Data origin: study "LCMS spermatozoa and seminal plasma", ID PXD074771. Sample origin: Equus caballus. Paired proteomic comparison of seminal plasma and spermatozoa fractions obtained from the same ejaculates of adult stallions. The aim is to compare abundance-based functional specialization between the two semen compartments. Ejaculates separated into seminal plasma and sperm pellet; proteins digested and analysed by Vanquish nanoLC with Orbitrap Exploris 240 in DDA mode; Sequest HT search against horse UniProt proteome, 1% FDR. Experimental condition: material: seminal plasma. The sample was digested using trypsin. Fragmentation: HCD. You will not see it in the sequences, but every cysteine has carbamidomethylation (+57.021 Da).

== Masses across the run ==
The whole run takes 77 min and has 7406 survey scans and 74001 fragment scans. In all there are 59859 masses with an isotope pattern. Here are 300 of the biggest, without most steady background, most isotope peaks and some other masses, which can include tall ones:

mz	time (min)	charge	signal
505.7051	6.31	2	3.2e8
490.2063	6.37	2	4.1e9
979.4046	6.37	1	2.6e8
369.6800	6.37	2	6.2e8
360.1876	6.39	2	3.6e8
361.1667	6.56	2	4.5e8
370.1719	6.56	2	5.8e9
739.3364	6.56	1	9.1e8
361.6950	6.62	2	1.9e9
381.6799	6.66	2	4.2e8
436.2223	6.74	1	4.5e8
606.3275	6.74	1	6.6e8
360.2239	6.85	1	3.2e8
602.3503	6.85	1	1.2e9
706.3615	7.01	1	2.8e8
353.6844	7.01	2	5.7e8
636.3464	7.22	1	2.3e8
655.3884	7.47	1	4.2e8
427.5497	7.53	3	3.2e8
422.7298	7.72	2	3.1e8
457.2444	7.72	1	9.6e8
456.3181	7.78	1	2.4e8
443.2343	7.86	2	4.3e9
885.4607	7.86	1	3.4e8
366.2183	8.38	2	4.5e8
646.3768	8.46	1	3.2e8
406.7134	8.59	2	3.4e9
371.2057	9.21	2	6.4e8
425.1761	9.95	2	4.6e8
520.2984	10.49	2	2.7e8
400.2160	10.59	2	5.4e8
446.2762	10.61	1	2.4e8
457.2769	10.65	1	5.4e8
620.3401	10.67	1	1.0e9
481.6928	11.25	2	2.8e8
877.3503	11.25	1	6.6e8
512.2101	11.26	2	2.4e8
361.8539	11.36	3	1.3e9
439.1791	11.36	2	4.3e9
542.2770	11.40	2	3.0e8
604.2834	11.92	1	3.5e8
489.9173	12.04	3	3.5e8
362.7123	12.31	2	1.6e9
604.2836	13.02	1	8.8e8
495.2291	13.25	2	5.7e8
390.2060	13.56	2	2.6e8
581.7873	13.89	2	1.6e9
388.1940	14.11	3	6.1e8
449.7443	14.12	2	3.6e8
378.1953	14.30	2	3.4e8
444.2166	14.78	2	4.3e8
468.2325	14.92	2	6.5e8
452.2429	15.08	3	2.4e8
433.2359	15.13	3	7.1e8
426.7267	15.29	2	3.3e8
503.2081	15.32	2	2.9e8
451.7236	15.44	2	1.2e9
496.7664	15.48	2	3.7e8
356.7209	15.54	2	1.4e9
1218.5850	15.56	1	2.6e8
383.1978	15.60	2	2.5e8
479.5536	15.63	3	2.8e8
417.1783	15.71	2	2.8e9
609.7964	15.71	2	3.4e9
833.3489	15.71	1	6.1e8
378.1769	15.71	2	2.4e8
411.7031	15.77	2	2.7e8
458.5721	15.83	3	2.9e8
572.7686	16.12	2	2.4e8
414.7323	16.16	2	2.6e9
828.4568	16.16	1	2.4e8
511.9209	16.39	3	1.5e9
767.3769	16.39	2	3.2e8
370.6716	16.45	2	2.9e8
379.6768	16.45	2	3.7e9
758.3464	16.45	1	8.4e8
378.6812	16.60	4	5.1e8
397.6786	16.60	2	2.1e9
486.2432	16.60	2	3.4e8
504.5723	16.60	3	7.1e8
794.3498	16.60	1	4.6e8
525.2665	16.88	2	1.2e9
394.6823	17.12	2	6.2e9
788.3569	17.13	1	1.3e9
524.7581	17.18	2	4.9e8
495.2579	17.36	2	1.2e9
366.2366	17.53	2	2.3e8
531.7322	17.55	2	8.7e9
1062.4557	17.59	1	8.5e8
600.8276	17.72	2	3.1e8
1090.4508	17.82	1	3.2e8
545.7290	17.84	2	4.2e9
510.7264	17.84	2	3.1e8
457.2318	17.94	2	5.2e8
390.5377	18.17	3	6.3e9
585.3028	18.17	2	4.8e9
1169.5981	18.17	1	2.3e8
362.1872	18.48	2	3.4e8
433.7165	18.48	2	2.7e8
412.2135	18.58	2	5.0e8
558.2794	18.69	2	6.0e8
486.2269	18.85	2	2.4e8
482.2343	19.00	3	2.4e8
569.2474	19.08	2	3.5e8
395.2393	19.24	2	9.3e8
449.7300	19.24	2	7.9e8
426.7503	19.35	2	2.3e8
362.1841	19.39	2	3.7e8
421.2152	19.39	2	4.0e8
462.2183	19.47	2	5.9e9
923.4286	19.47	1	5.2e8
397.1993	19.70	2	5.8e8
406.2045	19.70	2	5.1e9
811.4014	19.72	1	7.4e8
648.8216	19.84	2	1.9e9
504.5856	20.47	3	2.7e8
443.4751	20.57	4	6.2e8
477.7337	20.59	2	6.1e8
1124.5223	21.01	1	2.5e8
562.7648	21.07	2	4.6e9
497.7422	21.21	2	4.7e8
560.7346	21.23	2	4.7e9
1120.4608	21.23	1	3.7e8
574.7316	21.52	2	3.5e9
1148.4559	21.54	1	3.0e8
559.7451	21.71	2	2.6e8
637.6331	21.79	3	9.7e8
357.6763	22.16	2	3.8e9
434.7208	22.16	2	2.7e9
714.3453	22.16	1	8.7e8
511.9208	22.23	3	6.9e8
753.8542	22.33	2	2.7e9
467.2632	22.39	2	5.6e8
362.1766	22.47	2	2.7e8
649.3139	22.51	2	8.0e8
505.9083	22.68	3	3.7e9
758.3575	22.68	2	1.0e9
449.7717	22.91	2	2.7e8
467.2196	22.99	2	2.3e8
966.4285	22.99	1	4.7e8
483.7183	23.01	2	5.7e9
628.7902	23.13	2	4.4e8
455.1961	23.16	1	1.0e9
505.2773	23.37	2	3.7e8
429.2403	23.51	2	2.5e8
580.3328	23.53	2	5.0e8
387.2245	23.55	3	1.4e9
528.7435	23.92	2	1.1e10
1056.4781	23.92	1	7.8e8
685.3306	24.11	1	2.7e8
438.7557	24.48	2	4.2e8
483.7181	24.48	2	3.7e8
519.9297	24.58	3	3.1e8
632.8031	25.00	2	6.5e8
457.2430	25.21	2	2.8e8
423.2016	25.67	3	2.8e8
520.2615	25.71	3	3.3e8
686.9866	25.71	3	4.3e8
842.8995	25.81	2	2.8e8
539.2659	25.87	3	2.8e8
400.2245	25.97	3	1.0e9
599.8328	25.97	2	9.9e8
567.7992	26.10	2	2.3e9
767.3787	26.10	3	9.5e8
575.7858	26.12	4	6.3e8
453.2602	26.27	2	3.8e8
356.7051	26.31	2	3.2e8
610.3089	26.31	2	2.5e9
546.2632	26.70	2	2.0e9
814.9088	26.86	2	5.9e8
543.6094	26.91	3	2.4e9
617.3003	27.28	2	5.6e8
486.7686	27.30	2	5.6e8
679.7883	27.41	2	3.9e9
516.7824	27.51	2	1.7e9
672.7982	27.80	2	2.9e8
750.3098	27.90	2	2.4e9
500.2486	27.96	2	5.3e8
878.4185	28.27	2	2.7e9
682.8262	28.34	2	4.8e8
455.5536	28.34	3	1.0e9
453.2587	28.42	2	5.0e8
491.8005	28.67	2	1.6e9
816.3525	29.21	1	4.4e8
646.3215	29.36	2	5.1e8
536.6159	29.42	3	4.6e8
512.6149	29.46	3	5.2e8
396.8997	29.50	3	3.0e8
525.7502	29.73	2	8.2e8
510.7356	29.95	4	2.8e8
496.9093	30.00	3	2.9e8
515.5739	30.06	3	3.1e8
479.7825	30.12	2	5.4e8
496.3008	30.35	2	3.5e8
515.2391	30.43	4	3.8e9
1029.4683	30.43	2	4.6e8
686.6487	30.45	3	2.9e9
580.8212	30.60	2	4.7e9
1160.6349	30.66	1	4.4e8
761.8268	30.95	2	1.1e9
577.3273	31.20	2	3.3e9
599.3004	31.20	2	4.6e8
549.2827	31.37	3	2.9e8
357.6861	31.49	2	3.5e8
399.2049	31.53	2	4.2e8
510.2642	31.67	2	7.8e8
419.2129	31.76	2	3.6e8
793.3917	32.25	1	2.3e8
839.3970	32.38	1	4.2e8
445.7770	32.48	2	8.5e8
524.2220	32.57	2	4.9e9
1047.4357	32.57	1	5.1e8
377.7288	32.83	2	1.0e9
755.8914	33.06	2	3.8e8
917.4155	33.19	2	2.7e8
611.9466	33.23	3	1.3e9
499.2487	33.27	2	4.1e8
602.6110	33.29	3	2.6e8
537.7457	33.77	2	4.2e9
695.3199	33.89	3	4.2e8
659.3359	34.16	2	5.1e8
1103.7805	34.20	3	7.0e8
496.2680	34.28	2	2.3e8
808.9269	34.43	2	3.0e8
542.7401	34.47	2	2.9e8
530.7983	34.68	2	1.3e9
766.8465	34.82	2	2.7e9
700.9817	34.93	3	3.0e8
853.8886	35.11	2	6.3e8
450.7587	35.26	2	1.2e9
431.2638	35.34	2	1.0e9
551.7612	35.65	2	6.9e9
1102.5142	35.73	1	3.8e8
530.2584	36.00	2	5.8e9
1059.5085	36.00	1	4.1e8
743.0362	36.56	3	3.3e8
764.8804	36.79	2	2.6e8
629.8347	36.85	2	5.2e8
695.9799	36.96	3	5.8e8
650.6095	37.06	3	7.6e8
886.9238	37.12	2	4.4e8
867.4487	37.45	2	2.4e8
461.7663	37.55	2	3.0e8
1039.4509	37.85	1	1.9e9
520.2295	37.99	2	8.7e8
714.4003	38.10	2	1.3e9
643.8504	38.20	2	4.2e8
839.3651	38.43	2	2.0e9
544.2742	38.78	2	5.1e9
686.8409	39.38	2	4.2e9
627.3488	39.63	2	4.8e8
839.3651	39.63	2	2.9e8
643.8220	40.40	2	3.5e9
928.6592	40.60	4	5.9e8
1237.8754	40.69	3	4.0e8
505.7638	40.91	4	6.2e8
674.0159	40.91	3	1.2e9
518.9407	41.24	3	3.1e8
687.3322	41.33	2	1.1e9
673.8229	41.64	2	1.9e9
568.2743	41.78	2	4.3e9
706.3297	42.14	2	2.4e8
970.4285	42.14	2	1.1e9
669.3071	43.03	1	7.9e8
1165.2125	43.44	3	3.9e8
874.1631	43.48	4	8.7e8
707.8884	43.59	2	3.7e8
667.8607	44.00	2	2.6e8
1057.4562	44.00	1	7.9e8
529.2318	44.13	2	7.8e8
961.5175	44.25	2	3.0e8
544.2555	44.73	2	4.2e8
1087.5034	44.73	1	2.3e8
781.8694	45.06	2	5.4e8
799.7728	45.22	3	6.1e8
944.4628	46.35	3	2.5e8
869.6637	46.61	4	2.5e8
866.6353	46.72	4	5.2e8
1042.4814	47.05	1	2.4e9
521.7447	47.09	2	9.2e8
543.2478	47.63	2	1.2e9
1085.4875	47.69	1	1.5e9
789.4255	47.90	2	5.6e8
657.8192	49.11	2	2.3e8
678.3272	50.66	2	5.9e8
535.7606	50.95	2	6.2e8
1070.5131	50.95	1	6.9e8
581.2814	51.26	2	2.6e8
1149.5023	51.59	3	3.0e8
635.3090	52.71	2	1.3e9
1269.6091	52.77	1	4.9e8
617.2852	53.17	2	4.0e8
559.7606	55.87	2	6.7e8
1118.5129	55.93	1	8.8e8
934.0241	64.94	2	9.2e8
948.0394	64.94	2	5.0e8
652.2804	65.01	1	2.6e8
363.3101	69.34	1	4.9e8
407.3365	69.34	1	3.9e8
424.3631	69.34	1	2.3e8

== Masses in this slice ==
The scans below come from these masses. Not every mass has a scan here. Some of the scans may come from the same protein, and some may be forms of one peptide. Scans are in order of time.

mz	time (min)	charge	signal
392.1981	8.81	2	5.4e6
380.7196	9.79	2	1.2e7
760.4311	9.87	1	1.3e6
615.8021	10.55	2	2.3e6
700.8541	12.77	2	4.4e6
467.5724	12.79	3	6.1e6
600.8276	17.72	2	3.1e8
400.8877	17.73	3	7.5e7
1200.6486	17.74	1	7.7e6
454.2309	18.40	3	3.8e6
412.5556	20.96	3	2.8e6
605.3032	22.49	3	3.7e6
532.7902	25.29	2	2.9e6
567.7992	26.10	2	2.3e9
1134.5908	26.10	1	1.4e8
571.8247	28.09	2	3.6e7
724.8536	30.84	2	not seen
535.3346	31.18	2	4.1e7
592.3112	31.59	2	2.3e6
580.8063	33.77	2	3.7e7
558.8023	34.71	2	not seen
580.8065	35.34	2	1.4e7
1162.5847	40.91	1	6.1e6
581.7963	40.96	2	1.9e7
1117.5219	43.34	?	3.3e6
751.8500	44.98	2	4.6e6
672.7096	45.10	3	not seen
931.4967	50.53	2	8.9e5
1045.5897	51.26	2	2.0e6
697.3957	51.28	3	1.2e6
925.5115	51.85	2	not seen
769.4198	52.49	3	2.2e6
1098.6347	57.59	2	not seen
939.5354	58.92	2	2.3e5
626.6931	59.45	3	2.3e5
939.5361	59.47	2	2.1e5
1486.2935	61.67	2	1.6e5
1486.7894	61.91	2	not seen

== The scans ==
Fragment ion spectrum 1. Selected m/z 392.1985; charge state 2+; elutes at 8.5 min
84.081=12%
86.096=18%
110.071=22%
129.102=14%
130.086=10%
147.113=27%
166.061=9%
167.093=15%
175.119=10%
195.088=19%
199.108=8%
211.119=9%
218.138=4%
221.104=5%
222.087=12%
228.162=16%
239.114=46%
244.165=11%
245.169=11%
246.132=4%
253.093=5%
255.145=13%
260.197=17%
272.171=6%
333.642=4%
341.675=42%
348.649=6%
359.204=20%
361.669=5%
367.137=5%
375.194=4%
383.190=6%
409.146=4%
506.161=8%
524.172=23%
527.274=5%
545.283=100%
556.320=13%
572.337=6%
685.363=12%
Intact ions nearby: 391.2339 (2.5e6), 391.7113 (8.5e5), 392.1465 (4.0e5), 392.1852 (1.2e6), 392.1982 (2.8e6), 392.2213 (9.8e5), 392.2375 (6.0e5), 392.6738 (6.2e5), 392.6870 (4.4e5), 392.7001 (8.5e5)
Peak assignments: no assignments
Leading candidate: no confident match

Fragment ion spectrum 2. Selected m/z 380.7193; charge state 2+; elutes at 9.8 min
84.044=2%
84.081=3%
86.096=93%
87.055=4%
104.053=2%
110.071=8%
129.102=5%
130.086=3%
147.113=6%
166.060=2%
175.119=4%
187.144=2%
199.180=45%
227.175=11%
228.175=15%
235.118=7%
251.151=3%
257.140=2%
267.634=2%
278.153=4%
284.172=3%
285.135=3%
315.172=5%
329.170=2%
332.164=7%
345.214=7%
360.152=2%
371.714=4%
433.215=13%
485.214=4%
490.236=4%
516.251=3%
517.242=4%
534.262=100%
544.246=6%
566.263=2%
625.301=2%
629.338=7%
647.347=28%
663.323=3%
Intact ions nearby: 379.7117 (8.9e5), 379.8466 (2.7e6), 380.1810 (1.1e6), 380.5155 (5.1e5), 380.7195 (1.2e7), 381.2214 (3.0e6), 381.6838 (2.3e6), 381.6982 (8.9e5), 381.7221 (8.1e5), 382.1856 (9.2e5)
Peak assignments: 175.12 -> y1 +R, 433.22 -> y4 +GNS, 534.26 -> y5 +T, 267.63 -> y5(2+), 647.35 -> y6 +L, 227.18 -> b2 +IL, 516.25 -> y5-18, 629.34 -> y6-18, 315.17 -> y6-18(2+), 199.18 -> a2, 371.71 -> precursor-18(2+), 360.15 -> int TGNS, 86.10 -> L/I immonium, 87.06 -> N immonium
Leading candidate: ILTGNSR, fairly confident, 95%

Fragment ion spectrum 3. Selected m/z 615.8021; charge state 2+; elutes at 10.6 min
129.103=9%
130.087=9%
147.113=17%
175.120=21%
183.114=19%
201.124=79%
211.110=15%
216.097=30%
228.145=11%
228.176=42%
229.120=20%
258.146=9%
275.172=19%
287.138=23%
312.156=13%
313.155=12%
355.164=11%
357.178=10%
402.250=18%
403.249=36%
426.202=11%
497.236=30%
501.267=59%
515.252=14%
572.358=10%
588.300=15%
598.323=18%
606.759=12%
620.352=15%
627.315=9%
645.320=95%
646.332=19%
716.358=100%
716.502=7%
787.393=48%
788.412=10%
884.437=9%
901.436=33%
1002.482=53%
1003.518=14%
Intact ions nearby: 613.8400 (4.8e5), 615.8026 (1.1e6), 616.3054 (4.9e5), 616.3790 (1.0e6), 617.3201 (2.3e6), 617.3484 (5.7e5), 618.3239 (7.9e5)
Peak assignments: 147.11 -> y1 +K, 275.17 -> y2 +Q, 501.27 -> y4 +PE, 588.30 -> y5 +S, 645.32 -> y6 +G, 716.36 -> y7 +A, 787.39 -> y8 +A, 901.44 -> y9 +N, 1002.48 -> y10 +T, 229.12 -> b2 +EV, 515.25 -> b5 +TNA, 129.10 -> y1-18, 130.09 -> y1-17, 258.15 -> y2-17, 627.32 -> y6-18, 211.11 -> b2-18, 312.16 -> b3-18, 426.20 -> b4-18, 497.24 -> b5-18, 201.12 -> a2, 216.10 -> int TN, 355.16 -> int PEQ
Leading candidate: EVTNAAGSPEQK, confident, 99%

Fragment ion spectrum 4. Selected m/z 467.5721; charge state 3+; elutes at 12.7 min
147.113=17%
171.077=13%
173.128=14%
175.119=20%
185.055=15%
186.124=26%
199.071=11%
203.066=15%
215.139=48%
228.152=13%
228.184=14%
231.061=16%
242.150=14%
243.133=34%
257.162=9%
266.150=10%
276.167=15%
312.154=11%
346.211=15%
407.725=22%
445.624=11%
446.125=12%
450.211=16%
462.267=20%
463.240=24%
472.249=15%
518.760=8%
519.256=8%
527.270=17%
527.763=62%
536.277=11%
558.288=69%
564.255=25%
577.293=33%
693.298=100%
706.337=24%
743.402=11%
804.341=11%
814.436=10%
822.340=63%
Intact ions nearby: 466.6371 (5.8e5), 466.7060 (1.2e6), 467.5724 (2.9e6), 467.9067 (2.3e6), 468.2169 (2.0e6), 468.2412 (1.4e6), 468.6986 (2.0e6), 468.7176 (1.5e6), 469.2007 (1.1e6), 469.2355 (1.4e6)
Peak assignments: 147.11 -> y1 +K, 346.21 -> y3 +AQ, 558.29 -> y5 +PD, 743.40 -> y7 +GK, 814.44 -> y8 +A, 407.73 -> y8(2+), 472.25 -> y9(2+) +E, 536.28 -> y10(2+) +Q, 257.16 -> y2-18, 463.24 -> y9-18(2+), 527.27 -> y10-18(2+), 527.76 -> y10-17(2+), 199.07 -> b2-18, 312.15 -> b3-18, 519.26 -> b10-18(2+)
Leading candidate: ESLQEAGKPDAQK, confident, 99%
Further peaks fit a co-eluting peptide: IEENGSMR/2 at m/z 468.22, with 175.12 -> y1, 243.13 -> b2, 450.21 -> y4, 564.26 -> y5, 693.30 -> y6, 822.34 -> y7

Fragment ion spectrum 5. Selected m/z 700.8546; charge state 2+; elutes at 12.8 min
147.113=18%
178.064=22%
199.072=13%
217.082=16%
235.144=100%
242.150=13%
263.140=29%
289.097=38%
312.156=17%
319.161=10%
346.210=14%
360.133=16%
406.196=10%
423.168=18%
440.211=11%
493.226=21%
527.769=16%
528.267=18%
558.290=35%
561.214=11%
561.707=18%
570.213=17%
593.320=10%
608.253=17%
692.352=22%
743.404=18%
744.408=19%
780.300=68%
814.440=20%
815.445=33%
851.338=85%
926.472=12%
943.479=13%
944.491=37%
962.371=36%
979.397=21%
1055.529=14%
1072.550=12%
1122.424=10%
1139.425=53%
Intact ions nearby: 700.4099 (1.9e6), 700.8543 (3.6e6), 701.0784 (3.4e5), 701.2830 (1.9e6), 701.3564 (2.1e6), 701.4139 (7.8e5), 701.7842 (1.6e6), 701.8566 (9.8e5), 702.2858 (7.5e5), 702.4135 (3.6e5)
The same neutral mass as scan 4, in a different charge state and at about the same time. The peaks in common include that scan's y1, y3, y5, y7 and y8.
Peak assignments: 147.11 -> y1 +K, 346.21 -> y3 +AQ, 558.29 -> y5 +PD, 743.40 -> y7 +GK, 814.44 -> y8 +A, 943.48 -> y9 +E, 217.08 -> b2 +ES, 199.07 -> b2-18, 312.16 -> b3-18, 440.21 -> b4-18
Leading candidate: ESLQEAGKPDAQK, confident, 99%
Further peaks fit a co-eluting peptide: YVCQAGDDSSGDK/2 at m/z 701.28, with 263.14 -> b2, 319.16 -> y3, 406.20 -> y4, 423.17 -> b3, 493.23 -> y5, 608.25 -> y6, 780.30 -> y8, 851.34 -> y9, 979.40 -> y10, 1139.43 -> y11

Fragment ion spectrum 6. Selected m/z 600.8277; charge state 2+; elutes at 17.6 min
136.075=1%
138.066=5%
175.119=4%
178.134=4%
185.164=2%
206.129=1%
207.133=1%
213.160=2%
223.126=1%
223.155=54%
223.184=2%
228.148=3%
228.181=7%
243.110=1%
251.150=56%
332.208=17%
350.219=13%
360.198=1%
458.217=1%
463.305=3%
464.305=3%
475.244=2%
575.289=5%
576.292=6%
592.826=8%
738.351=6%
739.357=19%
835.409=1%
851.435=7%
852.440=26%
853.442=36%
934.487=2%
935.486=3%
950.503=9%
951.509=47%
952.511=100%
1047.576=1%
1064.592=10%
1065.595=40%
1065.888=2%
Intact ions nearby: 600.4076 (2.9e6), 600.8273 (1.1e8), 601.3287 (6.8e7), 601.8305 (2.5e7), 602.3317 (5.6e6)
Peak assignments: 175.12 -> y1 +R, 360.20 -> y3 +QG, 575.29 -> y5 +TN, 738.35 -> y6 +Y, 851.44 -> y7 +I, 950.50 -> y8 +V, 251.15 -> b2 +HL, 350.22 -> b3 +V, 463.31 -> b4 +I, 332.21 -> b3-18, 951.51 -> b8-18, 223.16 -> a2, 185.16 -> int LV-28, 213.16 -> int LV, 243.11 -> int NQ, 136.08 -> Y immonium
Leading candidate: HLVIYTNQGR, confident, 99%

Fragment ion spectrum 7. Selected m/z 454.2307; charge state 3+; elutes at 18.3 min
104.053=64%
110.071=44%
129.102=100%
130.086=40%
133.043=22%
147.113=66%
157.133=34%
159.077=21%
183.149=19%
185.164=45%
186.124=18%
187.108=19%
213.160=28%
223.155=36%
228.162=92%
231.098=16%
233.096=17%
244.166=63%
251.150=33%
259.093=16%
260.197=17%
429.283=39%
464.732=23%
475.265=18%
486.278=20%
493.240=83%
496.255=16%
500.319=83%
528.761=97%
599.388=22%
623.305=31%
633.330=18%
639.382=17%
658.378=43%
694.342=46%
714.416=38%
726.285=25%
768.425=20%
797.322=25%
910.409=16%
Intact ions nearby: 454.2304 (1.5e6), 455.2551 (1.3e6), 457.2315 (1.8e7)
Peak assignments: 147.11 -> y1 +K, 244.17 -> y2 +P, 429.28 -> y4 +GK, 500.32 -> y5 +A, 599.39 -> y6 +V, 714.42 -> y7 +D, 486.28 -> y10(2+) +TGV, 259.09 -> b2 +EE, 129.10 -> y1-18, 130.09 -> y1-17, 231.10 -> a2, 104.05 -> M immonium
Leading candidate: EEMTGVDVAGKPK, confident, 99%

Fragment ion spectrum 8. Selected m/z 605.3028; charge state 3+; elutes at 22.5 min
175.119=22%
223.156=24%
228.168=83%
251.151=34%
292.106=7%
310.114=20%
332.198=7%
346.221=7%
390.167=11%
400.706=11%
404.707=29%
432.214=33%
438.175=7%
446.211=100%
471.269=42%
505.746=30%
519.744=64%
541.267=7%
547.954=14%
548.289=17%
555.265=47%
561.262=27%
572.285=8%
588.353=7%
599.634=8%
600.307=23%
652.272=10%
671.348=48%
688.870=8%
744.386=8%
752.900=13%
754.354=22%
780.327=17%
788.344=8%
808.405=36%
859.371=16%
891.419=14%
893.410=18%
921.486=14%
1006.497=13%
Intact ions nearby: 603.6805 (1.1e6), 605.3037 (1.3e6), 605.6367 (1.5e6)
Peak assignments: 175.12 -> y1 +R, 471.27 -> y5, 600.31 -> y6 +E, 671.35 -> y7 +A, 808.41 -> y8 +H, 404.71 -> y8(2+), 921.49 -> y9 +L, 688.87 -> y13(2+), 752.90 -> y14(2+) +Q, 547.95 -> y15(3+) +H, 310.11 -> b3 +DGH, 438.18 -> b4 +Q, 652.27 -> b6 +DV, 780.33 -> b7 +Q, 893.41 -> b8 +L, 1006.50 -> b9 +L, 572.29 -> b10(2+) +H, 744.39 -> y14-17(2+), 292.11 -> b3-18, 599.63 -> precursor-17(3+), 548.29 -> y15(3+) iso1
Leading candidate: DGHQDVQLLHAEPGAAR, confident, 99%

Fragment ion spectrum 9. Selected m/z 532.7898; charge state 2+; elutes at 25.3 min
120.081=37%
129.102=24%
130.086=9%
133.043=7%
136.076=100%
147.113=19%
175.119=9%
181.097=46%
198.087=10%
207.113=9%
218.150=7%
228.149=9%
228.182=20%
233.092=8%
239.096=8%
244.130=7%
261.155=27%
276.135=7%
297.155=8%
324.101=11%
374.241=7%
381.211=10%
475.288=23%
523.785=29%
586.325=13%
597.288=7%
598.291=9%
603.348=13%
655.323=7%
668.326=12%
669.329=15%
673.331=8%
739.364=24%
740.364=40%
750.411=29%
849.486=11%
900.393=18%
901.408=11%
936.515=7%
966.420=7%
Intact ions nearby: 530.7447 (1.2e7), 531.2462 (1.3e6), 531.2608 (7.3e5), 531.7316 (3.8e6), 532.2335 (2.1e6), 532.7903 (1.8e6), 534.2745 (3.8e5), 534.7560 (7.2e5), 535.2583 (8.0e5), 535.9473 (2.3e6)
Peak assignments: 147.11 -> y1 +K, 261.16 -> y2 +N, 374.24 -> y3 +I, 475.29 -> y4 +T, 603.35 -> y5 +Q, 750.41 -> y6 +F, 849.49 -> y7 +V, 936.52 -> y8 +S, 129.10 -> y1-18, 130.09 -> y1-17, 244.13 -> y2-17, 586.33 -> y5-17, 198.09 -> b2-18, 297.16 -> b3-18, 673.33 -> b6-18, 523.79 -> precursor-18(2+), 120.08 -> F immonium
Leading candidate: QSVFQTINK, confident, 99%
Further peaks fit a co-eluting peptide: YCAATDYAK/2 at m/z 531.73, with 218.15 -> y2, 324.10 -> b2, 381.21 -> y3, 597.29 -> y5, 668.33 -> y6, 739.36 -> y7

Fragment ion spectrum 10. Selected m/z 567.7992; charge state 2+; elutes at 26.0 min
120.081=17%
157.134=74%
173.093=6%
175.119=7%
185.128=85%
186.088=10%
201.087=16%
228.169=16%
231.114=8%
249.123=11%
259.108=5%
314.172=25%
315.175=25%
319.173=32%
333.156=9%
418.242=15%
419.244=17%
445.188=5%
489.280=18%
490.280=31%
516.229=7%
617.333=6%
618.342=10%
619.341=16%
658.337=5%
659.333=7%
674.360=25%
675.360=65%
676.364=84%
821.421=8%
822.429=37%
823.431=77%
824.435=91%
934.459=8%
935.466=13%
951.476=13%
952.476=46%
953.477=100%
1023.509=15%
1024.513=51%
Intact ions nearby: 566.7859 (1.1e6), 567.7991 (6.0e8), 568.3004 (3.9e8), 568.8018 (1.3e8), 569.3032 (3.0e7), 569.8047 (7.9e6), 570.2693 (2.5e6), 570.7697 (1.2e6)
Peak assignments: 175.12 -> y1 +R, 319.17 -> y3 +GS, 418.24 -> y4 +V, 489.28 -> y5 +A, 617.33 -> y6 +Q, 674.36 -> y7 +G, 821.42 -> y8 +F, 185.13 -> b2 +LA, 314.17 -> b3 +E, 157.13 -> a2, 333.16 -> int FGQ, 120.08 -> F immonium
Leading candidate: LAEFGQAVGSR, confident, 99%

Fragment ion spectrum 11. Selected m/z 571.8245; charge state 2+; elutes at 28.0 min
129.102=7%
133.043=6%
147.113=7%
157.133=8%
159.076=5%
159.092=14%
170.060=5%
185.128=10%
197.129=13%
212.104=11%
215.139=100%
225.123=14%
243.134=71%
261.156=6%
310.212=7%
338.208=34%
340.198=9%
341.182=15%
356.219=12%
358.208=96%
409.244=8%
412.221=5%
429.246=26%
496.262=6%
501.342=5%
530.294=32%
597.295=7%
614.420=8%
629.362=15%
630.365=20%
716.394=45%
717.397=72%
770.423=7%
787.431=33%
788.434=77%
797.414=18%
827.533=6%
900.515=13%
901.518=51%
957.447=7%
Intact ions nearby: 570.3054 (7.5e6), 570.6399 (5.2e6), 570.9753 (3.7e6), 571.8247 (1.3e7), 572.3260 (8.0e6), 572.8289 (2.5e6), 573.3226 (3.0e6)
Peak assignments: 147.11 -> y1 +K, 261.16 -> y2 +N, 358.21 -> y3 +P, 429.25 -> y4 +A, 530.29 -> y5 +T, 629.36 -> y6 +V, 716.39 -> y7 +S, 787.43 -> y8 +A, 900.52 -> y9 +L, 243.13 -> b2 +EL, 356.22 -> b3 +L, 129.10 -> y1-18, 340.20 -> y3-18, 341.18 -> y3-17, 412.22 -> y4-17, 225.12 -> b2-18, 338.21 -> b3-18, 409.24 -> b4-18, 215.14 -> a2, 157.13 -> int LA-28, 159.08 -> int AS, 185.13 -> int LA, 212.10 -> int PN
Leading candidate: ELLASVTAPNK, confident, 99%

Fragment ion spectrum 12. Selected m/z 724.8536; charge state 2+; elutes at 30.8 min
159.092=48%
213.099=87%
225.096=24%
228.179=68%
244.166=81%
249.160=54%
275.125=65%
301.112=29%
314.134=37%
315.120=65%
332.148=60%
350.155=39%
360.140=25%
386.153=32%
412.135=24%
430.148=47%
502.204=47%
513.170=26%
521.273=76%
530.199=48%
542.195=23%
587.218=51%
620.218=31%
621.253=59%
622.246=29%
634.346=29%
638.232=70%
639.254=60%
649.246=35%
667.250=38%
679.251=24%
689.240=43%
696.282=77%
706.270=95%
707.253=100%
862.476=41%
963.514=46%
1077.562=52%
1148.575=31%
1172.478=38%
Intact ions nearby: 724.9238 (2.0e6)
Peak assignments: 244.17 -> y2 +PK, 521.27 -> y5 +GGY, 634.35 -> y6 +I, 862.48 -> y8 +DL, 963.51 -> y9 +T, 1077.56 -> y10 +N, 1148.58 -> y11 +A, 301.11 -> b4
Leading candidate: GAGDANTDLIGGYPK, confident, 99%

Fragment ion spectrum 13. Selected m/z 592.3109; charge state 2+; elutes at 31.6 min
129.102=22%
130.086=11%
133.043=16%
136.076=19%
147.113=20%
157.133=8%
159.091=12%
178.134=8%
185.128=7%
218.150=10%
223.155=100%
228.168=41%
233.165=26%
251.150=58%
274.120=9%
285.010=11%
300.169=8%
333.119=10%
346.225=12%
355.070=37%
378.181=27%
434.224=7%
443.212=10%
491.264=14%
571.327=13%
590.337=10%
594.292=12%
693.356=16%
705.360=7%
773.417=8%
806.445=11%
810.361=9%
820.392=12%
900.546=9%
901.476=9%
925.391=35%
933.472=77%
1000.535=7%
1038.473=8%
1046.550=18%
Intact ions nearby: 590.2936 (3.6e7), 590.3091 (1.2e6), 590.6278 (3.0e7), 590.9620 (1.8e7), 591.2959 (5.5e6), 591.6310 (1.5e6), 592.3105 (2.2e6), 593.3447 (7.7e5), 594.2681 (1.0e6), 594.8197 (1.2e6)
Peak assignments: 147.11 -> y1 +K, 218.15 -> y2 +A, 378.18 -> y3 +C, 491.26 -> y4 +L, 590.34 -> y5 +V, 705.36 -> y6 +D, 820.39 -> y7 +D, 933.47 -> y8 +L, 1046.55 -> y9 +I, 251.15 -> b2 +HI, 594.29 -> b5 +LDD, 693.36 -> b6 +V, 806.45 -> b7 +L, 129.10 -> y1-18, 130.09 -> y1-17, 346.23 -> b3-18, 223.16 -> a2, 274.12 -> int LC, 443.21 -> int LDDV, 133.04 -> C(cam) immonium
Leading candidate: HILDDVLCAK, confident, 99%
Further peaks fit a co-eluting peptide: FLDNFDASEK/2 at m/z 593.27, with 434.22 -> y4, 810.36 -> y7, 925.39 -> y8, 1038.47 -> y9

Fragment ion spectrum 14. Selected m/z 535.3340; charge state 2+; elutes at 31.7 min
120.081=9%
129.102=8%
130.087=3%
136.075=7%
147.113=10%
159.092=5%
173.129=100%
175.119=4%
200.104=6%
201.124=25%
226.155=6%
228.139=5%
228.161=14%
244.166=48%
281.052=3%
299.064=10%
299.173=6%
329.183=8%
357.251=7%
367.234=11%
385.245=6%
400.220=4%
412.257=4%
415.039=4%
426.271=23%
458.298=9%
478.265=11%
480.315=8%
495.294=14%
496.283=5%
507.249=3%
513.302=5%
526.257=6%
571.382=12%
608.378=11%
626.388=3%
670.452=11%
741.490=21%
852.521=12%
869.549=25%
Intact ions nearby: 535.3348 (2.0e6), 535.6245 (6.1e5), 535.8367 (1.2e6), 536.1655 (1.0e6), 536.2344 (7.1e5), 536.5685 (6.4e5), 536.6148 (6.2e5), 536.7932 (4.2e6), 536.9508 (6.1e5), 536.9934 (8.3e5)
Peak assignments: 147.11 -> y1 +K, 244.17 -> y2 +P, 357.25 -> y3 +I, 458.30 -> y4 +T, 571.38 -> y5 +L, 670.45 -> y6 +V, 741.49 -> y7 +A, 869.55 -> y8 +Q, 201.12 -> b2 +TV, 329.18 -> b3 +Q, 400.22 -> b4 +A, 129.10 -> y1-18, 130.09 -> y1-17, 226.16 -> y2-18, 852.52 -> y8-17, 426.27 -> y8-18(2+), 173.13 -> a2, 200.10 -> int QA, 299.17 -> int VQA, 385.25 -> int AVLT, 412.26 -> int QAVL
Leading candidate: TVQAVLTIPK, confident, 99%

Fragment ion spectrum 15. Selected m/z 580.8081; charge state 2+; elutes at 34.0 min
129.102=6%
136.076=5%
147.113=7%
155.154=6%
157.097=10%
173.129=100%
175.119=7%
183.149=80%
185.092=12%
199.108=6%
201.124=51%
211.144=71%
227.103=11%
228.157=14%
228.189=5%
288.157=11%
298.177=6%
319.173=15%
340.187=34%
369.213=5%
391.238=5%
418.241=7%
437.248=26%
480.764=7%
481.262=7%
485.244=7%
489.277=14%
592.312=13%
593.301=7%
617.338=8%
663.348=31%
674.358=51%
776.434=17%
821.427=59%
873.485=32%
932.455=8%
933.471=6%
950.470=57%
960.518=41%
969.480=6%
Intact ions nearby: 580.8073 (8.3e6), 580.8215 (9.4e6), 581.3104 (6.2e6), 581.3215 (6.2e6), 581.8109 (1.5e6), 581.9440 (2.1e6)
Relative to scan 10, the neutral mass is about 26.02 Da heavier. The peaks in common include that scan's y1, y3, y4, y5, y6, y7 and y8. Moved by the same mass: scan 10's b2 to 211.14, b3 to 340.19.
Peak assignments: 175.12 -> y1 +R, 319.17 -> y3 +GS, 418.24 -> y4 +V, 489.28 -> y5 +A, 617.34 -> y6 +Q, 674.36 -> y7 +G, 821.43 -> y8 +F, 950.47 -> y9 +E, 211.14 -> b2 +(+26.02)-LA, 340.19 -> b3 +E, 932.46 -> y9-18, 183.15 -> a2, 129.10 -> int VG-28, 157.10 -> int VG
Leading candidate: (+26.02)-LAEFGQAVGSR, leaning, 80%

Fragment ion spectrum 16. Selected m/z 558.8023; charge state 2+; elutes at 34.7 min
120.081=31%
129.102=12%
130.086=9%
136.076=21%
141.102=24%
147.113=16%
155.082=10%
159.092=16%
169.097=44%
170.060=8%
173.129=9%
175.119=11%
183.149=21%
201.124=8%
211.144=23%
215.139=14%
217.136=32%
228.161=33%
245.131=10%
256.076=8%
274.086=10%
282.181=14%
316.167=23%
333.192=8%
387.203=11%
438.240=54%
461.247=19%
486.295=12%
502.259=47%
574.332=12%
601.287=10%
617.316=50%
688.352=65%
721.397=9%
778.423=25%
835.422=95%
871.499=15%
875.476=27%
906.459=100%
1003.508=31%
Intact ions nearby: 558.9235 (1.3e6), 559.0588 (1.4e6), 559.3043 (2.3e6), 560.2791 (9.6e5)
Peak assignments: 175.12 -> y1 +R, 617.32 -> y5, 688.35 -> y6 +A, 835.42 -> y7 +F, 906.46 -> y8 +A, 1003.51 -> y9 +P, 502.26 -> y9(2+), 211.14 -> b2 +LP, 282.18 -> b3 +A, 183.15 -> a2, 141.10 -> int PA-28, 169.10 -> int PA, 316.17 -> int PAF, 387.20 -> int PAFA, 120.08 -> F immonium, 159.09 -> W immonium
Leading candidate: LPAFAGQWAR, confident, 99%

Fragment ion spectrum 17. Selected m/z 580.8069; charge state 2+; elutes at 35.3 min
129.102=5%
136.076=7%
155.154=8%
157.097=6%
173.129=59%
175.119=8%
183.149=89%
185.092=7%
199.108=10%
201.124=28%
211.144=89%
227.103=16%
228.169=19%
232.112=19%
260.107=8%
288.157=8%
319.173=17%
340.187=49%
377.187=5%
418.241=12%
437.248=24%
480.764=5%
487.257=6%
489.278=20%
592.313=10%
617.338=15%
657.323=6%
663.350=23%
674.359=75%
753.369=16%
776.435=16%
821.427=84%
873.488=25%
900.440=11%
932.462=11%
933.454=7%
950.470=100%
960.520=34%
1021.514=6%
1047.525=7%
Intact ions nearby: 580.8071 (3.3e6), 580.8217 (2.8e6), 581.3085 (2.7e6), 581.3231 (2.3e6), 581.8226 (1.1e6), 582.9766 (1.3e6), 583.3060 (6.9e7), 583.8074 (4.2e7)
Relative to scan 10, the neutral mass is about 26.02 Da heavier. Shared peaks include scan 10's y1, y3, y4, y5, y6, y7 and y8. Moved by the same mass: that scan's b2 to 211.14, b3 to 340.19.
Peak assignments: 175.12 -> y1 +R, 319.17 -> y3 +GS, 418.24 -> y4 +V, 489.28 -> y5 +A, 617.34 -> y6 +Q, 674.36 -> y7 +G, 821.43 -> y8 +F, 950.47 -> y9 +E, 1021.51 -> y10 +A, 211.14 -> b2 +(+26.02)-LA, 340.19 -> b3 +E, 487.26 -> b4 +F, 932.46 -> y9-18, 183.15 -> a2, 129.10 -> int VG-28, 157.10 -> int VG
Leading candidate: (+26.02)-LAEFGQAVGSR, leaning, 80%

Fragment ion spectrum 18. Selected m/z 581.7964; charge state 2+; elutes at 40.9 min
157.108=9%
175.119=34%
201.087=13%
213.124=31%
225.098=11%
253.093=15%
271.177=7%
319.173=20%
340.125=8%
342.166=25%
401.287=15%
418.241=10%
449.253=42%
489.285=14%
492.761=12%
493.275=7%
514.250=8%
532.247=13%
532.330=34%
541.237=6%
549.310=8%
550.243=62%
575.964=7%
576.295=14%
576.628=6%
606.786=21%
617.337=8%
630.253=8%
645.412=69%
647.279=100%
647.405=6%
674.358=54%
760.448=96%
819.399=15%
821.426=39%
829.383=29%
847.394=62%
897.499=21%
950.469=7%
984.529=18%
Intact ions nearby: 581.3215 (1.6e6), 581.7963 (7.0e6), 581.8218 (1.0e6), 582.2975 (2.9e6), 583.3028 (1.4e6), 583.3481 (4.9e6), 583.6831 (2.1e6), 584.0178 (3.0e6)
Compared with scan 10, this peptide measures about 27.99 Da heavier. Shared peaks include scan 10's y1, y3, y4, y6, y7 and y8. Moved by the same mass: scan 10's b2 to 213.12, b3 to 342.17.
Peak assignments: 175.12 -> y1 +R, 319.17 -> y3 +GS, 418.24 -> y4 +V, 617.34 -> y6 +QA, 674.36 -> y7 +G, 821.43 -> y8 +F, 950.47 -> y9 +E, 213.12 -> b2 +(+27.99)-LA, 342.17 -> b3 +E, 157.11 -> y1-18
Leading candidate: (+27.99)-LAEFGQAVGSR, fairly confident, 85%

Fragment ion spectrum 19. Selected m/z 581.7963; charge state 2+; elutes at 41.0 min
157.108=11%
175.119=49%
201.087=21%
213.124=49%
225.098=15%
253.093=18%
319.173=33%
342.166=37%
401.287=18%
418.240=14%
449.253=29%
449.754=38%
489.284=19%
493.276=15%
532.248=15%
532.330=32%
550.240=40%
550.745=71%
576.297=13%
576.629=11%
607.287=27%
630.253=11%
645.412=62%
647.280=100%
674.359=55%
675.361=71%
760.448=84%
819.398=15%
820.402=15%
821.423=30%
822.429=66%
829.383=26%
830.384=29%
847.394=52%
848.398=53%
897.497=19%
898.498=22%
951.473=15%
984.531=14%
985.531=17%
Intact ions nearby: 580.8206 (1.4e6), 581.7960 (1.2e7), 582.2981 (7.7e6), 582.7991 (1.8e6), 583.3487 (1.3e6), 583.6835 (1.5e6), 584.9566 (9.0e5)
The same precursor as scan 18 and at about the same time. The peaks in common include scan 18's b2, b3, y1, y3, y4, y7 and y8.
Peak assignments: 175.12 -> y1 +R, 319.17 -> y3 +GS, 418.24 -> y4 +V, 674.36 -> y7 +GQA, 821.42 -> y8 +F, 213.12 -> b2 +(+27.99)-LA, 342.17 -> b3 +E, 157.11 -> y1-18
Leading candidate: (+27.99)-LAEFGQAVGSR, fairly confident, 85%

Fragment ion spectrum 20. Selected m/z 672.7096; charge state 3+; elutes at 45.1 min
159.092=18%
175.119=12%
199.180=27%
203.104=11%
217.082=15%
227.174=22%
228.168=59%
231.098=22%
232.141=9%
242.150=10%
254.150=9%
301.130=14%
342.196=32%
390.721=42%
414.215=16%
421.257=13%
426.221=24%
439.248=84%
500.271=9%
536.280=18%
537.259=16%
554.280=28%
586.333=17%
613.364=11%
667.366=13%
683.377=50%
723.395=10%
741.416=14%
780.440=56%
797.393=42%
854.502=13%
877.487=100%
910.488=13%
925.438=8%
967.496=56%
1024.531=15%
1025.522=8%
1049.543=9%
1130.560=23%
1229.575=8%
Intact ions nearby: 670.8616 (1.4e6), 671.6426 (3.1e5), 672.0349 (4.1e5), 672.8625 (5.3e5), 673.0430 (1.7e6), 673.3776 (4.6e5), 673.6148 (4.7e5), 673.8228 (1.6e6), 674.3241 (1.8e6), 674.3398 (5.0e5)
Peak assignments: 175.12 -> y1 +R, 586.33 -> y5, 683.38 -> y6 +P, 342.20 -> y6(2+), 780.44 -> y7 +P, 390.72 -> y7(2+), 877.49 -> y8 +P, 439.25 -> y8(2+), 1049.54 -> y10 +GD, 231.10 -> b2 +TE, 500.27 -> b5 +VGL, 613.36 -> b6 +L, 741.42 -> b7 +Q, 854.50 -> b8 +L, 723.40 -> b7-18, 203.10 -> a2, 199.18 -> int LL-28, 227.17 -> int LL, 242.15 -> int LQ
Leading candidate: TEVGLLQLLGDPPPPQVSR, confident, 99%

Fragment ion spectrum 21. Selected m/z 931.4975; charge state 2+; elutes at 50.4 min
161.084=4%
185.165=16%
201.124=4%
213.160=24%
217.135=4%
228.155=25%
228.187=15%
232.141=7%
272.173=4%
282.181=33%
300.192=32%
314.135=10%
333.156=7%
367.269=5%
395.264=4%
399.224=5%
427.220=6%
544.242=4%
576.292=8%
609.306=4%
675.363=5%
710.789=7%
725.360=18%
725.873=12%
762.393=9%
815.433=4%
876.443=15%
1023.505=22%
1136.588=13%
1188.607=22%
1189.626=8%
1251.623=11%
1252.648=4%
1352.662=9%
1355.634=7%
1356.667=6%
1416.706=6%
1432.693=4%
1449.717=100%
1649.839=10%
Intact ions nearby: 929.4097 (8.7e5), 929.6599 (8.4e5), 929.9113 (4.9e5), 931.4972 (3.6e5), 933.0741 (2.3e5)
Peak assignments: 232.14 -> y2 +GR, 576.29 -> y5 +MNV, 675.36 -> y6 +V, 762.39 -> y7 +S, 876.44 -> y8 +N, 1023.51 -> y9 +F, 1136.59 -> y10 +L, 1251.62 -> y11 +D, 1352.66 -> y12 +T, 1449.72 -> y13 +P, 725.36 -> y13(2+), 1649.84 -> y15 +SL, 213.16 -> b2 +VL, 300.19 -> b3 +S, 1432.69 -> y13-17, 282.18 -> b3-18, 395.26 -> b4-18, 185.17 -> a2, 201.12 -> int LS, 314.14 -> int PTD, 399.22 -> int SLPT, 427.22 -> int LPTD
Leading candidate: VLSLPTDLFNSVMNVGR, confident, 99%

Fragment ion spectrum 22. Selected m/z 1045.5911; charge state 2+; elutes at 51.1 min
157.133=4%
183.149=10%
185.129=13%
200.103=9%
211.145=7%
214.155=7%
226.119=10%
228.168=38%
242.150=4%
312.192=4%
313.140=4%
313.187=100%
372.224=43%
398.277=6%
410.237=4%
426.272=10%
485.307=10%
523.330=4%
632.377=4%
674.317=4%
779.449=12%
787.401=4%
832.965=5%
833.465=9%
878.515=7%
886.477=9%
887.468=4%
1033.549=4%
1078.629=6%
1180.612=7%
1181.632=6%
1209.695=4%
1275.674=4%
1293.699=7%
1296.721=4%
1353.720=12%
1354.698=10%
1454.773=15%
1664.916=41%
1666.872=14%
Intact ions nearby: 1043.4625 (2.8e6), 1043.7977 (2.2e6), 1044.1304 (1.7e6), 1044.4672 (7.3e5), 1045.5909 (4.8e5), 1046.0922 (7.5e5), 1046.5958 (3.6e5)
Peak assignments: 372.22 -> y3 +PQK, 485.31 -> y4 +L, 632.38 -> y5 +F, 779.45 -> y6 +F, 878.52 -> y7 +V, 1078.63 -> y9 +SI, 1353.72 -> y12 +GSM, 1454.77 -> y13 +T, 1664.92 -> y15 +PL, 832.97 -> y15(2+), 185.13 -> b2 +IA, 313.19 -> b3 +Q, 426.27 -> b4 +L, 523.33 -> b5 +P, 157.13 -> a2, 398.28 -> a4, 183.15 -> int LP-28, 200.10 -> int AQ, 211.15 -> int LP, 214.16 -> int QL-28, 226.12 -> int PQ, 242.15 -> int QL, 312.19 -> int PLT, 410.24 -> int AQLP, 833.47 -> y15(2+) iso1
Leading candidate: IAQLPLTGSMSIVFFLPQK, confident, 99%

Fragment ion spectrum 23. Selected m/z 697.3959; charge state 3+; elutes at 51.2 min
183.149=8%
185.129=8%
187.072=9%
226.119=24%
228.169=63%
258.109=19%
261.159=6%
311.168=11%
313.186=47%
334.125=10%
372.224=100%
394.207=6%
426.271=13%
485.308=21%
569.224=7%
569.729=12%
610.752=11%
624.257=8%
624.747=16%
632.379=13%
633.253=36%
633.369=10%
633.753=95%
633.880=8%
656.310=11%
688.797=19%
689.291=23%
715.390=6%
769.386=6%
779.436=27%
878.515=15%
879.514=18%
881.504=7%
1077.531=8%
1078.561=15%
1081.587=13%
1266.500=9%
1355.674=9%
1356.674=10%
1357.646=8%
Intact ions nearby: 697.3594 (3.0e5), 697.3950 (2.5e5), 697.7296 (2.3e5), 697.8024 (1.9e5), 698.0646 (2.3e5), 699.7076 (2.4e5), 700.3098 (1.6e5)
The same neutral mass as scan 22, in a different charge state and at about the same time. The peaks in common include scan 22's b2, b3, b4, y3, y4, y5, y6 and y7.
Peak assignments: 372.22 -> y3 +PQK, 485.31 -> y4 +L, 632.38 -> y5 +F, 779.44 -> y6 +F, 878.52 -> y7 +V, 185.13 -> b2 +IA, 313.19 -> b3 +Q, 426.27 -> b4 +L, 881.50 -> b9, 1081.59 -> b11-18
Leading candidate: IAQLPLTGSMSIVFFLPQK, confident, 99%

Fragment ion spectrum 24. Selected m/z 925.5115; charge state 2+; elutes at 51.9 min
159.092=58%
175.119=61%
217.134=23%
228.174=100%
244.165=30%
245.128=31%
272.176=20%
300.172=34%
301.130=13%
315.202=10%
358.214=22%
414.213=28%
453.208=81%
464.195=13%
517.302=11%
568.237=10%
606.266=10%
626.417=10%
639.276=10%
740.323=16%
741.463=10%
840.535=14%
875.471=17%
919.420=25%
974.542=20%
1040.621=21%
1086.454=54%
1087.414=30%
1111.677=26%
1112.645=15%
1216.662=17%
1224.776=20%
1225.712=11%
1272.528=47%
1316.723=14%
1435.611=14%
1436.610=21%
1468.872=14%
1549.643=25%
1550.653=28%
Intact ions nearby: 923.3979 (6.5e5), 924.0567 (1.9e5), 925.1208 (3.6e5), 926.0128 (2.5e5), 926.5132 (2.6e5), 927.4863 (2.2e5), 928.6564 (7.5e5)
Peak assignments: 244.17 -> y2 +PK, 626.42 -> y6, 741.46 -> y7 +D, 840.54 -> y8 +V, 1040.62 -> y10 +TV, 1111.68 -> y11 +A, 1224.78 -> y12 +L, 1468.87 -> y14 +PF
Leading candidate: MSYPFLATVVDGVLLPK, fairly confident, 90%

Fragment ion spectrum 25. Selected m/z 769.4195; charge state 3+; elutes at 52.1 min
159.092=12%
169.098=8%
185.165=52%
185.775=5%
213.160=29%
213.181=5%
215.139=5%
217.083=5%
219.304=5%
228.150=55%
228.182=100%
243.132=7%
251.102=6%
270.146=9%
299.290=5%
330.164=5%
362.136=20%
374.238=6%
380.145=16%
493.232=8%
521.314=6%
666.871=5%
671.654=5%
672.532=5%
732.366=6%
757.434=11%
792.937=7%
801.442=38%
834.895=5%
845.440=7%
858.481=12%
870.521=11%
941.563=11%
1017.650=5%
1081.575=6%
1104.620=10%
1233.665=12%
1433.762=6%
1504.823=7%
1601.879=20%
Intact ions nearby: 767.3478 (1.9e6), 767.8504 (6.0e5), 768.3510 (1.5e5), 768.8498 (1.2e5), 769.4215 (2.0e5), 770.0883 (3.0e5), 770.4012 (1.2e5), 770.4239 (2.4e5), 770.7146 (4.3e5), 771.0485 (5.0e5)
Peak assignments: 374.24 -> y3 +NLK, 521.31 -> y4 +F, 757.43 -> y6 +HV, 870.52 -> y7 +L, 941.56 -> y8 +A, 1104.62 -> y9 +Y, 1233.67 -> y10 +E, 666.87 -> y11(2+) +V, 1433.76 -> y12 +T, 1504.82 -> y13 +A, 1601.88 -> y14 +P, 801.44 -> y14(2+), 213.16 -> b2 +VI, 792.94 -> y14-17(2+), 185.17 -> a2, 169.10 -> int PA, 215.14 -> int IE-28, 217.08 -> int ES, 243.13 -> int IE, 251.10 -> int SY, 270.15 -> int PAT, 330.16 -> int IES, 362.14 -> int ESY-18, 380.15 -> int ESY, 493.23 -> int IESY
Leading candidate: VIESYLPATVEYALHVFNLK, confident, 99%

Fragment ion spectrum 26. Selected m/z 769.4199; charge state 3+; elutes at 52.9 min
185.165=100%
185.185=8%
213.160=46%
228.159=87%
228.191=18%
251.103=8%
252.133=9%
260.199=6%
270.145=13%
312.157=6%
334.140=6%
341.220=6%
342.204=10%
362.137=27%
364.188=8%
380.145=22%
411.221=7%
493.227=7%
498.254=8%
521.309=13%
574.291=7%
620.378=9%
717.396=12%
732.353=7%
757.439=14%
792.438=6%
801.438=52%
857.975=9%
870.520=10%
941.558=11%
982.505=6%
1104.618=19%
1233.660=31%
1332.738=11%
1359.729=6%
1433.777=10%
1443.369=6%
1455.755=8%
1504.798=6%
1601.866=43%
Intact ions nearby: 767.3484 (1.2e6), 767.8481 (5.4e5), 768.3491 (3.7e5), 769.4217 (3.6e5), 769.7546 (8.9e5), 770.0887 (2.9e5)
The same precursor as scan 25. The peaks in common include that scan's y7, y8, y9, y10, y12, y13, y14 and y14(2+).
Peak assignments: 260.20 -> y2 +LK, 521.31 -> y4 +FN, 620.38 -> y5 +V, 757.44 -> y6 +H, 870.52 -> y7 +L, 941.56 -> y8 +A, 1104.62 -> y9 +Y, 1233.66 -> y10 +E, 1332.74 -> y11 +V, 1433.78 -> y12 +T, 717.40 -> y12(2+), 1504.80 -> y13 +A, 1601.87 -> y14 +P, 801.44 -> y14(2+), 857.98 -> y15(2+) +L, 213.16 -> b2 +VI, 342.20 -> b3 +E, 792.44 -> y14-18(2+), 411.22 -> b4-18, 574.29 -> b5-18, 185.17 -> a2, 251.10 -> int SY, 252.13 -> int PAT-18, 270.15 -> int PAT, 362.14 -> int ESY-18, 364.19 -> int SYL, 380.15 -> int ESY, 493.23 -> int IESY, 498.25 -> int PATVE
Leading candidate: VIESYLPATVEYALHVFNLK, confident, 99%

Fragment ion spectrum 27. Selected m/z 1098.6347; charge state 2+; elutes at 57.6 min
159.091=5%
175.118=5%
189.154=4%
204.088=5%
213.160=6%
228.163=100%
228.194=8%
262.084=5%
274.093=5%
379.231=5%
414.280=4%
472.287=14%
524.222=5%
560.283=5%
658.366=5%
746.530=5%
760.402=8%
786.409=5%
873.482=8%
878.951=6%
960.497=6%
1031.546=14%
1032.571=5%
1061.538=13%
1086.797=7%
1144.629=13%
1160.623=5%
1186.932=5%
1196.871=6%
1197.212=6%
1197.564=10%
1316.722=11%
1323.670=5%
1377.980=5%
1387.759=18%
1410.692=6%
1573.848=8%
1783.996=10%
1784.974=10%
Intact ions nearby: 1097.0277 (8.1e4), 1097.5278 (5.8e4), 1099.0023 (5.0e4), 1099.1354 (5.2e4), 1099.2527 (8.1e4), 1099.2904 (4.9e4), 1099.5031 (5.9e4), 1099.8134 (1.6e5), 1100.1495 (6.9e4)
Peak assignments: 175.12 -> y1 +R, 560.28 -> y5, 760.40 -> y7 +SL, 873.48 -> y8 +L, 1031.55 -> y10 +SA, 1144.63 -> y11 +L, 1316.72 -> y13 +TA, 1387.76 -> y14 +A, 1573.85 -> y16 +SV, 1784.00 -> y18 +PL, 213.16 -> b2 +VL
Leading candidate: VLLSPLSVATALSALSLGAEQR, confident, 99%

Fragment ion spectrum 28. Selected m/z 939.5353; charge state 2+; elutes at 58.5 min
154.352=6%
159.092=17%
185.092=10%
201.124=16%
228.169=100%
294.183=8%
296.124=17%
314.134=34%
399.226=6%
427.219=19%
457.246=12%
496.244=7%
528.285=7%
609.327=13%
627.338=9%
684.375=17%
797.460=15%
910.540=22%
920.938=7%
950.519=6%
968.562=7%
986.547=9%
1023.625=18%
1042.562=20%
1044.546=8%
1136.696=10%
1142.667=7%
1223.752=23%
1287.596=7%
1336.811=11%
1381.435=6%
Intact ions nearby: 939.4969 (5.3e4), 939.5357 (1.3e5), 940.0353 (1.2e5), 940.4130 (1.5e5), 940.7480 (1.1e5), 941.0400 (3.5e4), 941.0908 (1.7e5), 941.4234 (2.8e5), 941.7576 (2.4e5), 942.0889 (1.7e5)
Peak assignments: 294.18 -> y2 +FK, 457.25 -> y3 +Y, 528.29 -> y4 +A, 684.38 -> y6 +GV, 797.46 -> y7 +L, 910.54 -> y8 +L, 1023.63 -> y9 +L, 1136.70 -> y10 +I, 1223.75 -> y11 +S, 1336.81 -> y12 +I, 950.52 -> b9-18, 201.12 -> a2, 296.12 -> int PSE-18, 314.13 -> int PSE, 427.22 -> int PSEI, 627.34 -> int PSEISI
Leading candidate: EVPSEISILLLGVAYFK, confident, 99%

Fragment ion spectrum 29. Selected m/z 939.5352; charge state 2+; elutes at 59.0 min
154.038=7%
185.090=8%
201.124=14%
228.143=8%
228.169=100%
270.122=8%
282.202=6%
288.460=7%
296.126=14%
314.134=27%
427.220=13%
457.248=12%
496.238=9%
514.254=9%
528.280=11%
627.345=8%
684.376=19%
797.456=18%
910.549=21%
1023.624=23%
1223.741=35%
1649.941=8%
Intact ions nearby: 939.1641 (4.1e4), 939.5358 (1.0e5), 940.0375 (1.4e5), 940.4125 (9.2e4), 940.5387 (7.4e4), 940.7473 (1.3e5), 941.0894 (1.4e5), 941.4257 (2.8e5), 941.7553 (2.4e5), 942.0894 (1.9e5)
Same precursor as scan 28 and at about the same time. Recurring here: scan 28's y3, y4, y6, y7, y8, y9 and y11.
Peak assignments: 457.25 -> y3 +YFK, 528.28 -> y4 +A, 627.35 -> y5 +V, 684.38 -> y6 +G, 797.46 -> y7 +L, 910.55 -> y8 +L, 1023.62 -> y9 +L, 1223.74 -> y11 +SI, 1649.94 -> y15, 201.12 -> a2, 185.09 -> int PS, 296.13 -> int PSE-18, 314.13 -> int PSE, 427.22 -> int PSEI, 514.25 -> int PSEIS
Leading candidate: EVPSEISILLLGVAYFK, confident, 99%

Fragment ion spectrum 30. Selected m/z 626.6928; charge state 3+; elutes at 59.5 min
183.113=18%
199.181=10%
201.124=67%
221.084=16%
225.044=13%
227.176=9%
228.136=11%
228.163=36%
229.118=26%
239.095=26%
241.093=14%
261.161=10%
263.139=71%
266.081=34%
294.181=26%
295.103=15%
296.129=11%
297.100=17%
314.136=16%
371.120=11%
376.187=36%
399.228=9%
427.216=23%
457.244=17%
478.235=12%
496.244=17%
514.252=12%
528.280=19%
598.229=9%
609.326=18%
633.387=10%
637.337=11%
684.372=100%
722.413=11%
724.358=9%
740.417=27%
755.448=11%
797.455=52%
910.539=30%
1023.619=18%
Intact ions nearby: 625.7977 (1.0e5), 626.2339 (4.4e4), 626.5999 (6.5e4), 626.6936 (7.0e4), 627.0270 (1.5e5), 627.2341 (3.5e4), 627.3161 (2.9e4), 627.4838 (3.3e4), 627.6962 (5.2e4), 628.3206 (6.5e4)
Same neutral mass as scan 28, at another charge. Shared peaks include scan 28's y2, y3, y4, y6, y7, y8 and y9.
Peak assignments: 294.18 -> y2 +FK, 457.24 -> y3 +Y, 528.28 -> y4 +A, 684.37 -> y6 +GV, 797.46 -> y7 +L, 399.23 -> y7(2+), 910.54 -> y8 +L, 1023.62 -> y9 +L, 229.12 -> b2 +EV, 724.36 -> b7-18, 201.12 -> a2, 199.18 -> int IL-28, 227.18 -> int IL, 228.14 -> int GVA, 314.14 -> int PSE, 427.22 -> int PSEI, 514.25 -> int PSEIS
Leading candidate: EVPSEISILLLGVAYFK, confident, 99%

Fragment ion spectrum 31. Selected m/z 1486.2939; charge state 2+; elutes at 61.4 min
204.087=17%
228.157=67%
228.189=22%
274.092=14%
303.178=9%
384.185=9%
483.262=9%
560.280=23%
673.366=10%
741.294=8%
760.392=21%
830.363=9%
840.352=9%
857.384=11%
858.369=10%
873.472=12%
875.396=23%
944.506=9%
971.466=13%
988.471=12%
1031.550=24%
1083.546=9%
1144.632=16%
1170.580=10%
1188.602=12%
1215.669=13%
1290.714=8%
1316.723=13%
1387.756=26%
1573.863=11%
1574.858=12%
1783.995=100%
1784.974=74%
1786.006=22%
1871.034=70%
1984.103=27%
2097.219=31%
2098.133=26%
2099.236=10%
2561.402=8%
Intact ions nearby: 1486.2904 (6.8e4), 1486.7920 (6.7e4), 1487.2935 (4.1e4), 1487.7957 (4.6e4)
Relative to scan 27, the neutral mass is about 775.32 Da heavier. The peaks in common include that scan's y7, y8, y10, y11, y13, y14, y16 and y18. Shifted by that mass: scan 27's b2 to 988.47 (b10 here).
Peak assignments: 303.18 -> y2 +QR, 560.28 -> y5 +GAE, 673.37 -> y6 +L, 760.39 -> y7 +S, 873.47 -> y8 +L, 944.51 -> y9 +A, 1031.55 -> y10 +S, 1144.63 -> y11 +L, 1215.67 -> y12 +A, 1316.72 -> y13 +T, 1387.76 -> y14 +A, 1573.86 -> y16 +SV, 1784.00 -> y18 +PL, 1871.03 -> y19 +S, 1984.10 -> y20 +L, 2097.22 -> y21 +L, 875.40 -> b9, 988.47 -> b10 +L, 1188.60 -> b12 +LS, 2561.40 -> y26-18, 857.38 -> b9-18, 858.37 -> b9-17, 971.47 -> b10-17, 1083.55 -> b11-18, 1170.58 -> b12-18, 384.19 -> int PTAN, 1574.86 -> y16 iso1
Leading candidate: SSMSPTANVLLSPLSVATALSALSLGAEQR, confident, 99%

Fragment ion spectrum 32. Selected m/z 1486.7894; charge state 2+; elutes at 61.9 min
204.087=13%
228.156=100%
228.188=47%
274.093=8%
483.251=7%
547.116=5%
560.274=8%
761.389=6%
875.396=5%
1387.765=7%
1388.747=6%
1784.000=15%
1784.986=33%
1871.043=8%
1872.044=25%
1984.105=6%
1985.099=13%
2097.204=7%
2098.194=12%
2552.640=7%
Peak assignments: 761.39 -> y7, 1388.75 -> y14, 1784.99 -> y18, 1872.04 -> y19 +S, 1985.10 -> y20 +L, 2098.19 -> y21 +L, 875.40 -> b9
Leading candidate: SSMSPTANVLLSPLSVATALSALSLGAEQ(+0.98)R, doubtful, 30%; or SSMSPTANVLLSPLSVATALSALSLGAEQR via the M+1 peak, doubtful, 15%
A deamidated peptide is hard to tell from a heavier isotope of the unmodified one.

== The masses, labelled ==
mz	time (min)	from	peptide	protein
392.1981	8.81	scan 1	unknown	-
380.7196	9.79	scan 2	ILTGNSR	SERPINF1
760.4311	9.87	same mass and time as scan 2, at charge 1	ILTGNSR	SERPINF1
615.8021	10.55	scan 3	EVTNAAGSPEQK	SLC16A1
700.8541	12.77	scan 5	ESLQEAGKPDAQK	SLC16A1
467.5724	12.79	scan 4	ESLQEAGKPDAQK	SLC16A1
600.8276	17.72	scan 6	HLVIYTNQGR	Jacalin-type lectin domain-containing protein (A0A3Q2GVZ5)
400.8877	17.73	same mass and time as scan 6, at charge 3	HLVIYTNQGR	Jacalin-type lectin domain-containing protein (A0A3Q2GVZ5)
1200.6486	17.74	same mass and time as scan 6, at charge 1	HLVIYTNQGR	Jacalin-type lectin domain-containing protein (A0A3Q2GVZ5)
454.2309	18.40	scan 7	EEMTGVDVAGKPK	a variant or close relative of SLC16A1
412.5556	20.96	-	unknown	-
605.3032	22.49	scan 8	DGHQDVQLLHAEPGAAR	COL18A1
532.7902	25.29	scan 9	QSVFQTINK	SLC16A1
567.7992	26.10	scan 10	LAEFGQAVGSR	Jacalin-type lectin domain-containing protein (A0A3Q2GVZ5)
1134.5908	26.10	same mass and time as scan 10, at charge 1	LAEFGQAVGSR	Jacalin-type lectin domain-containing protein (A0A3Q2GVZ5)
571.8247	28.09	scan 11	ELLASVTAPNK	SERPINF1
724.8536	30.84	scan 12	GAGDANTDLIGGYPK	SLC16A1
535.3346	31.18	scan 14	TVQAVLTIPK	SERPINF1
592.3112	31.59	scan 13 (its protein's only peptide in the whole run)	HILDDVLCAK	Sperm acrosome associated 5 (F6YP75) (rests on one peptide)
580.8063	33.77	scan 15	(+26.02)-LAEFGQAVGSR (uncertain)	Jacalin-type lectin domain-containing protein (A0A3Q2GVZ5), if the peptide is right
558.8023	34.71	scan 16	LPAFAGQWAR	COL18A1
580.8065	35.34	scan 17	(+26.02)-LAEFGQAVGSR (uncertain)	Jacalin-type lectin domain-containing protein (A0A3Q2GVZ5), if the peptide is right
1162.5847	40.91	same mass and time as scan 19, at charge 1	(+27.99)-LAEFGQAVGSR	Jacalin-type lectin domain-containing protein (A0A3Q2GVZ5)
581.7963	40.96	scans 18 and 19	(+27.99)-LAEFGQAVGSR	Jacalin-type lectin domain-containing protein (A0A3Q2GVZ5)
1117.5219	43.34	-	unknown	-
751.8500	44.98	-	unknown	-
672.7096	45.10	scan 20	TEVGLLQLLGDPPPPQVSR	COL18A1
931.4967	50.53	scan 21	VLSLPTDLFNSVMNVGR	ROPN1
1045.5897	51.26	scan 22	IAQLPLTGSMSIVFFLPQK	SERPINF1
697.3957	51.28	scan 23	IAQLPLTGSMSIVFFLPQK	SERPINF1
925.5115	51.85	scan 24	MSYPFLATVVDGVLLPK	Carboxylic ester hydrolase (A0A9L0SFT5)
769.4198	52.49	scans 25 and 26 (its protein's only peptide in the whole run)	VIESYLPATVEYALHVFNLK	CST9L (rests on one peptide)
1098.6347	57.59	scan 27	VLLSPLSVATALSALSLGAEQR	SERPINF1
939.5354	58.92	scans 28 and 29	EVPSEISILLLGVAYFK	SERPINF1
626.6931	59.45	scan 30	EVPSEISILLLGVAYFK	SERPINF1
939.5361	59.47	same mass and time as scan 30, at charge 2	EVPSEISILLLGVAYFK	SERPINF1
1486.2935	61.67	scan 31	SSMSPTANVLLSPLSVATALSALSLGAEQR	SERPINF1
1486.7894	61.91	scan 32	SSMSPTANVLLSPLSVATALSALSLGAEQ(+0.98)R (only a guess)	SERPINF1, if the peptide is right

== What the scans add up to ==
- Scans 2, 11, 14, 22, 23, 27, 28, 29, 30 and 31: 7 peptides of Serpin family F member 1 (SERPINF1, A0A9L0TIY3). These scans cover residues 79-108, 133-143, 177-183, 207-223, 272-290 and 316-325 of its 426 residues. Scan 32 may belong here too.
- Scans 3, 4, 5, 7, 9 and 12: 5 peptides of Monocarboxylate transporter 1 (SLC16A1, A0A3Q2HUY7) or of its close relatives.
- Scans 6, 10, 18 and 19: 2 peptides of Jacalin-type lectin domain-containing protein (A0A3Q2GVZ5). These scans cover residues 97-117 of its 189 residues. Scans 15 and 17 may belong here too.
- Scans 8, 16 and 20: 3 peptides of Collagen alpha-1(XVIII) chain (COL18A1, F6XNR9). These scans cover residues 464-482, 554-570 and 579-588 of its 1753 residues.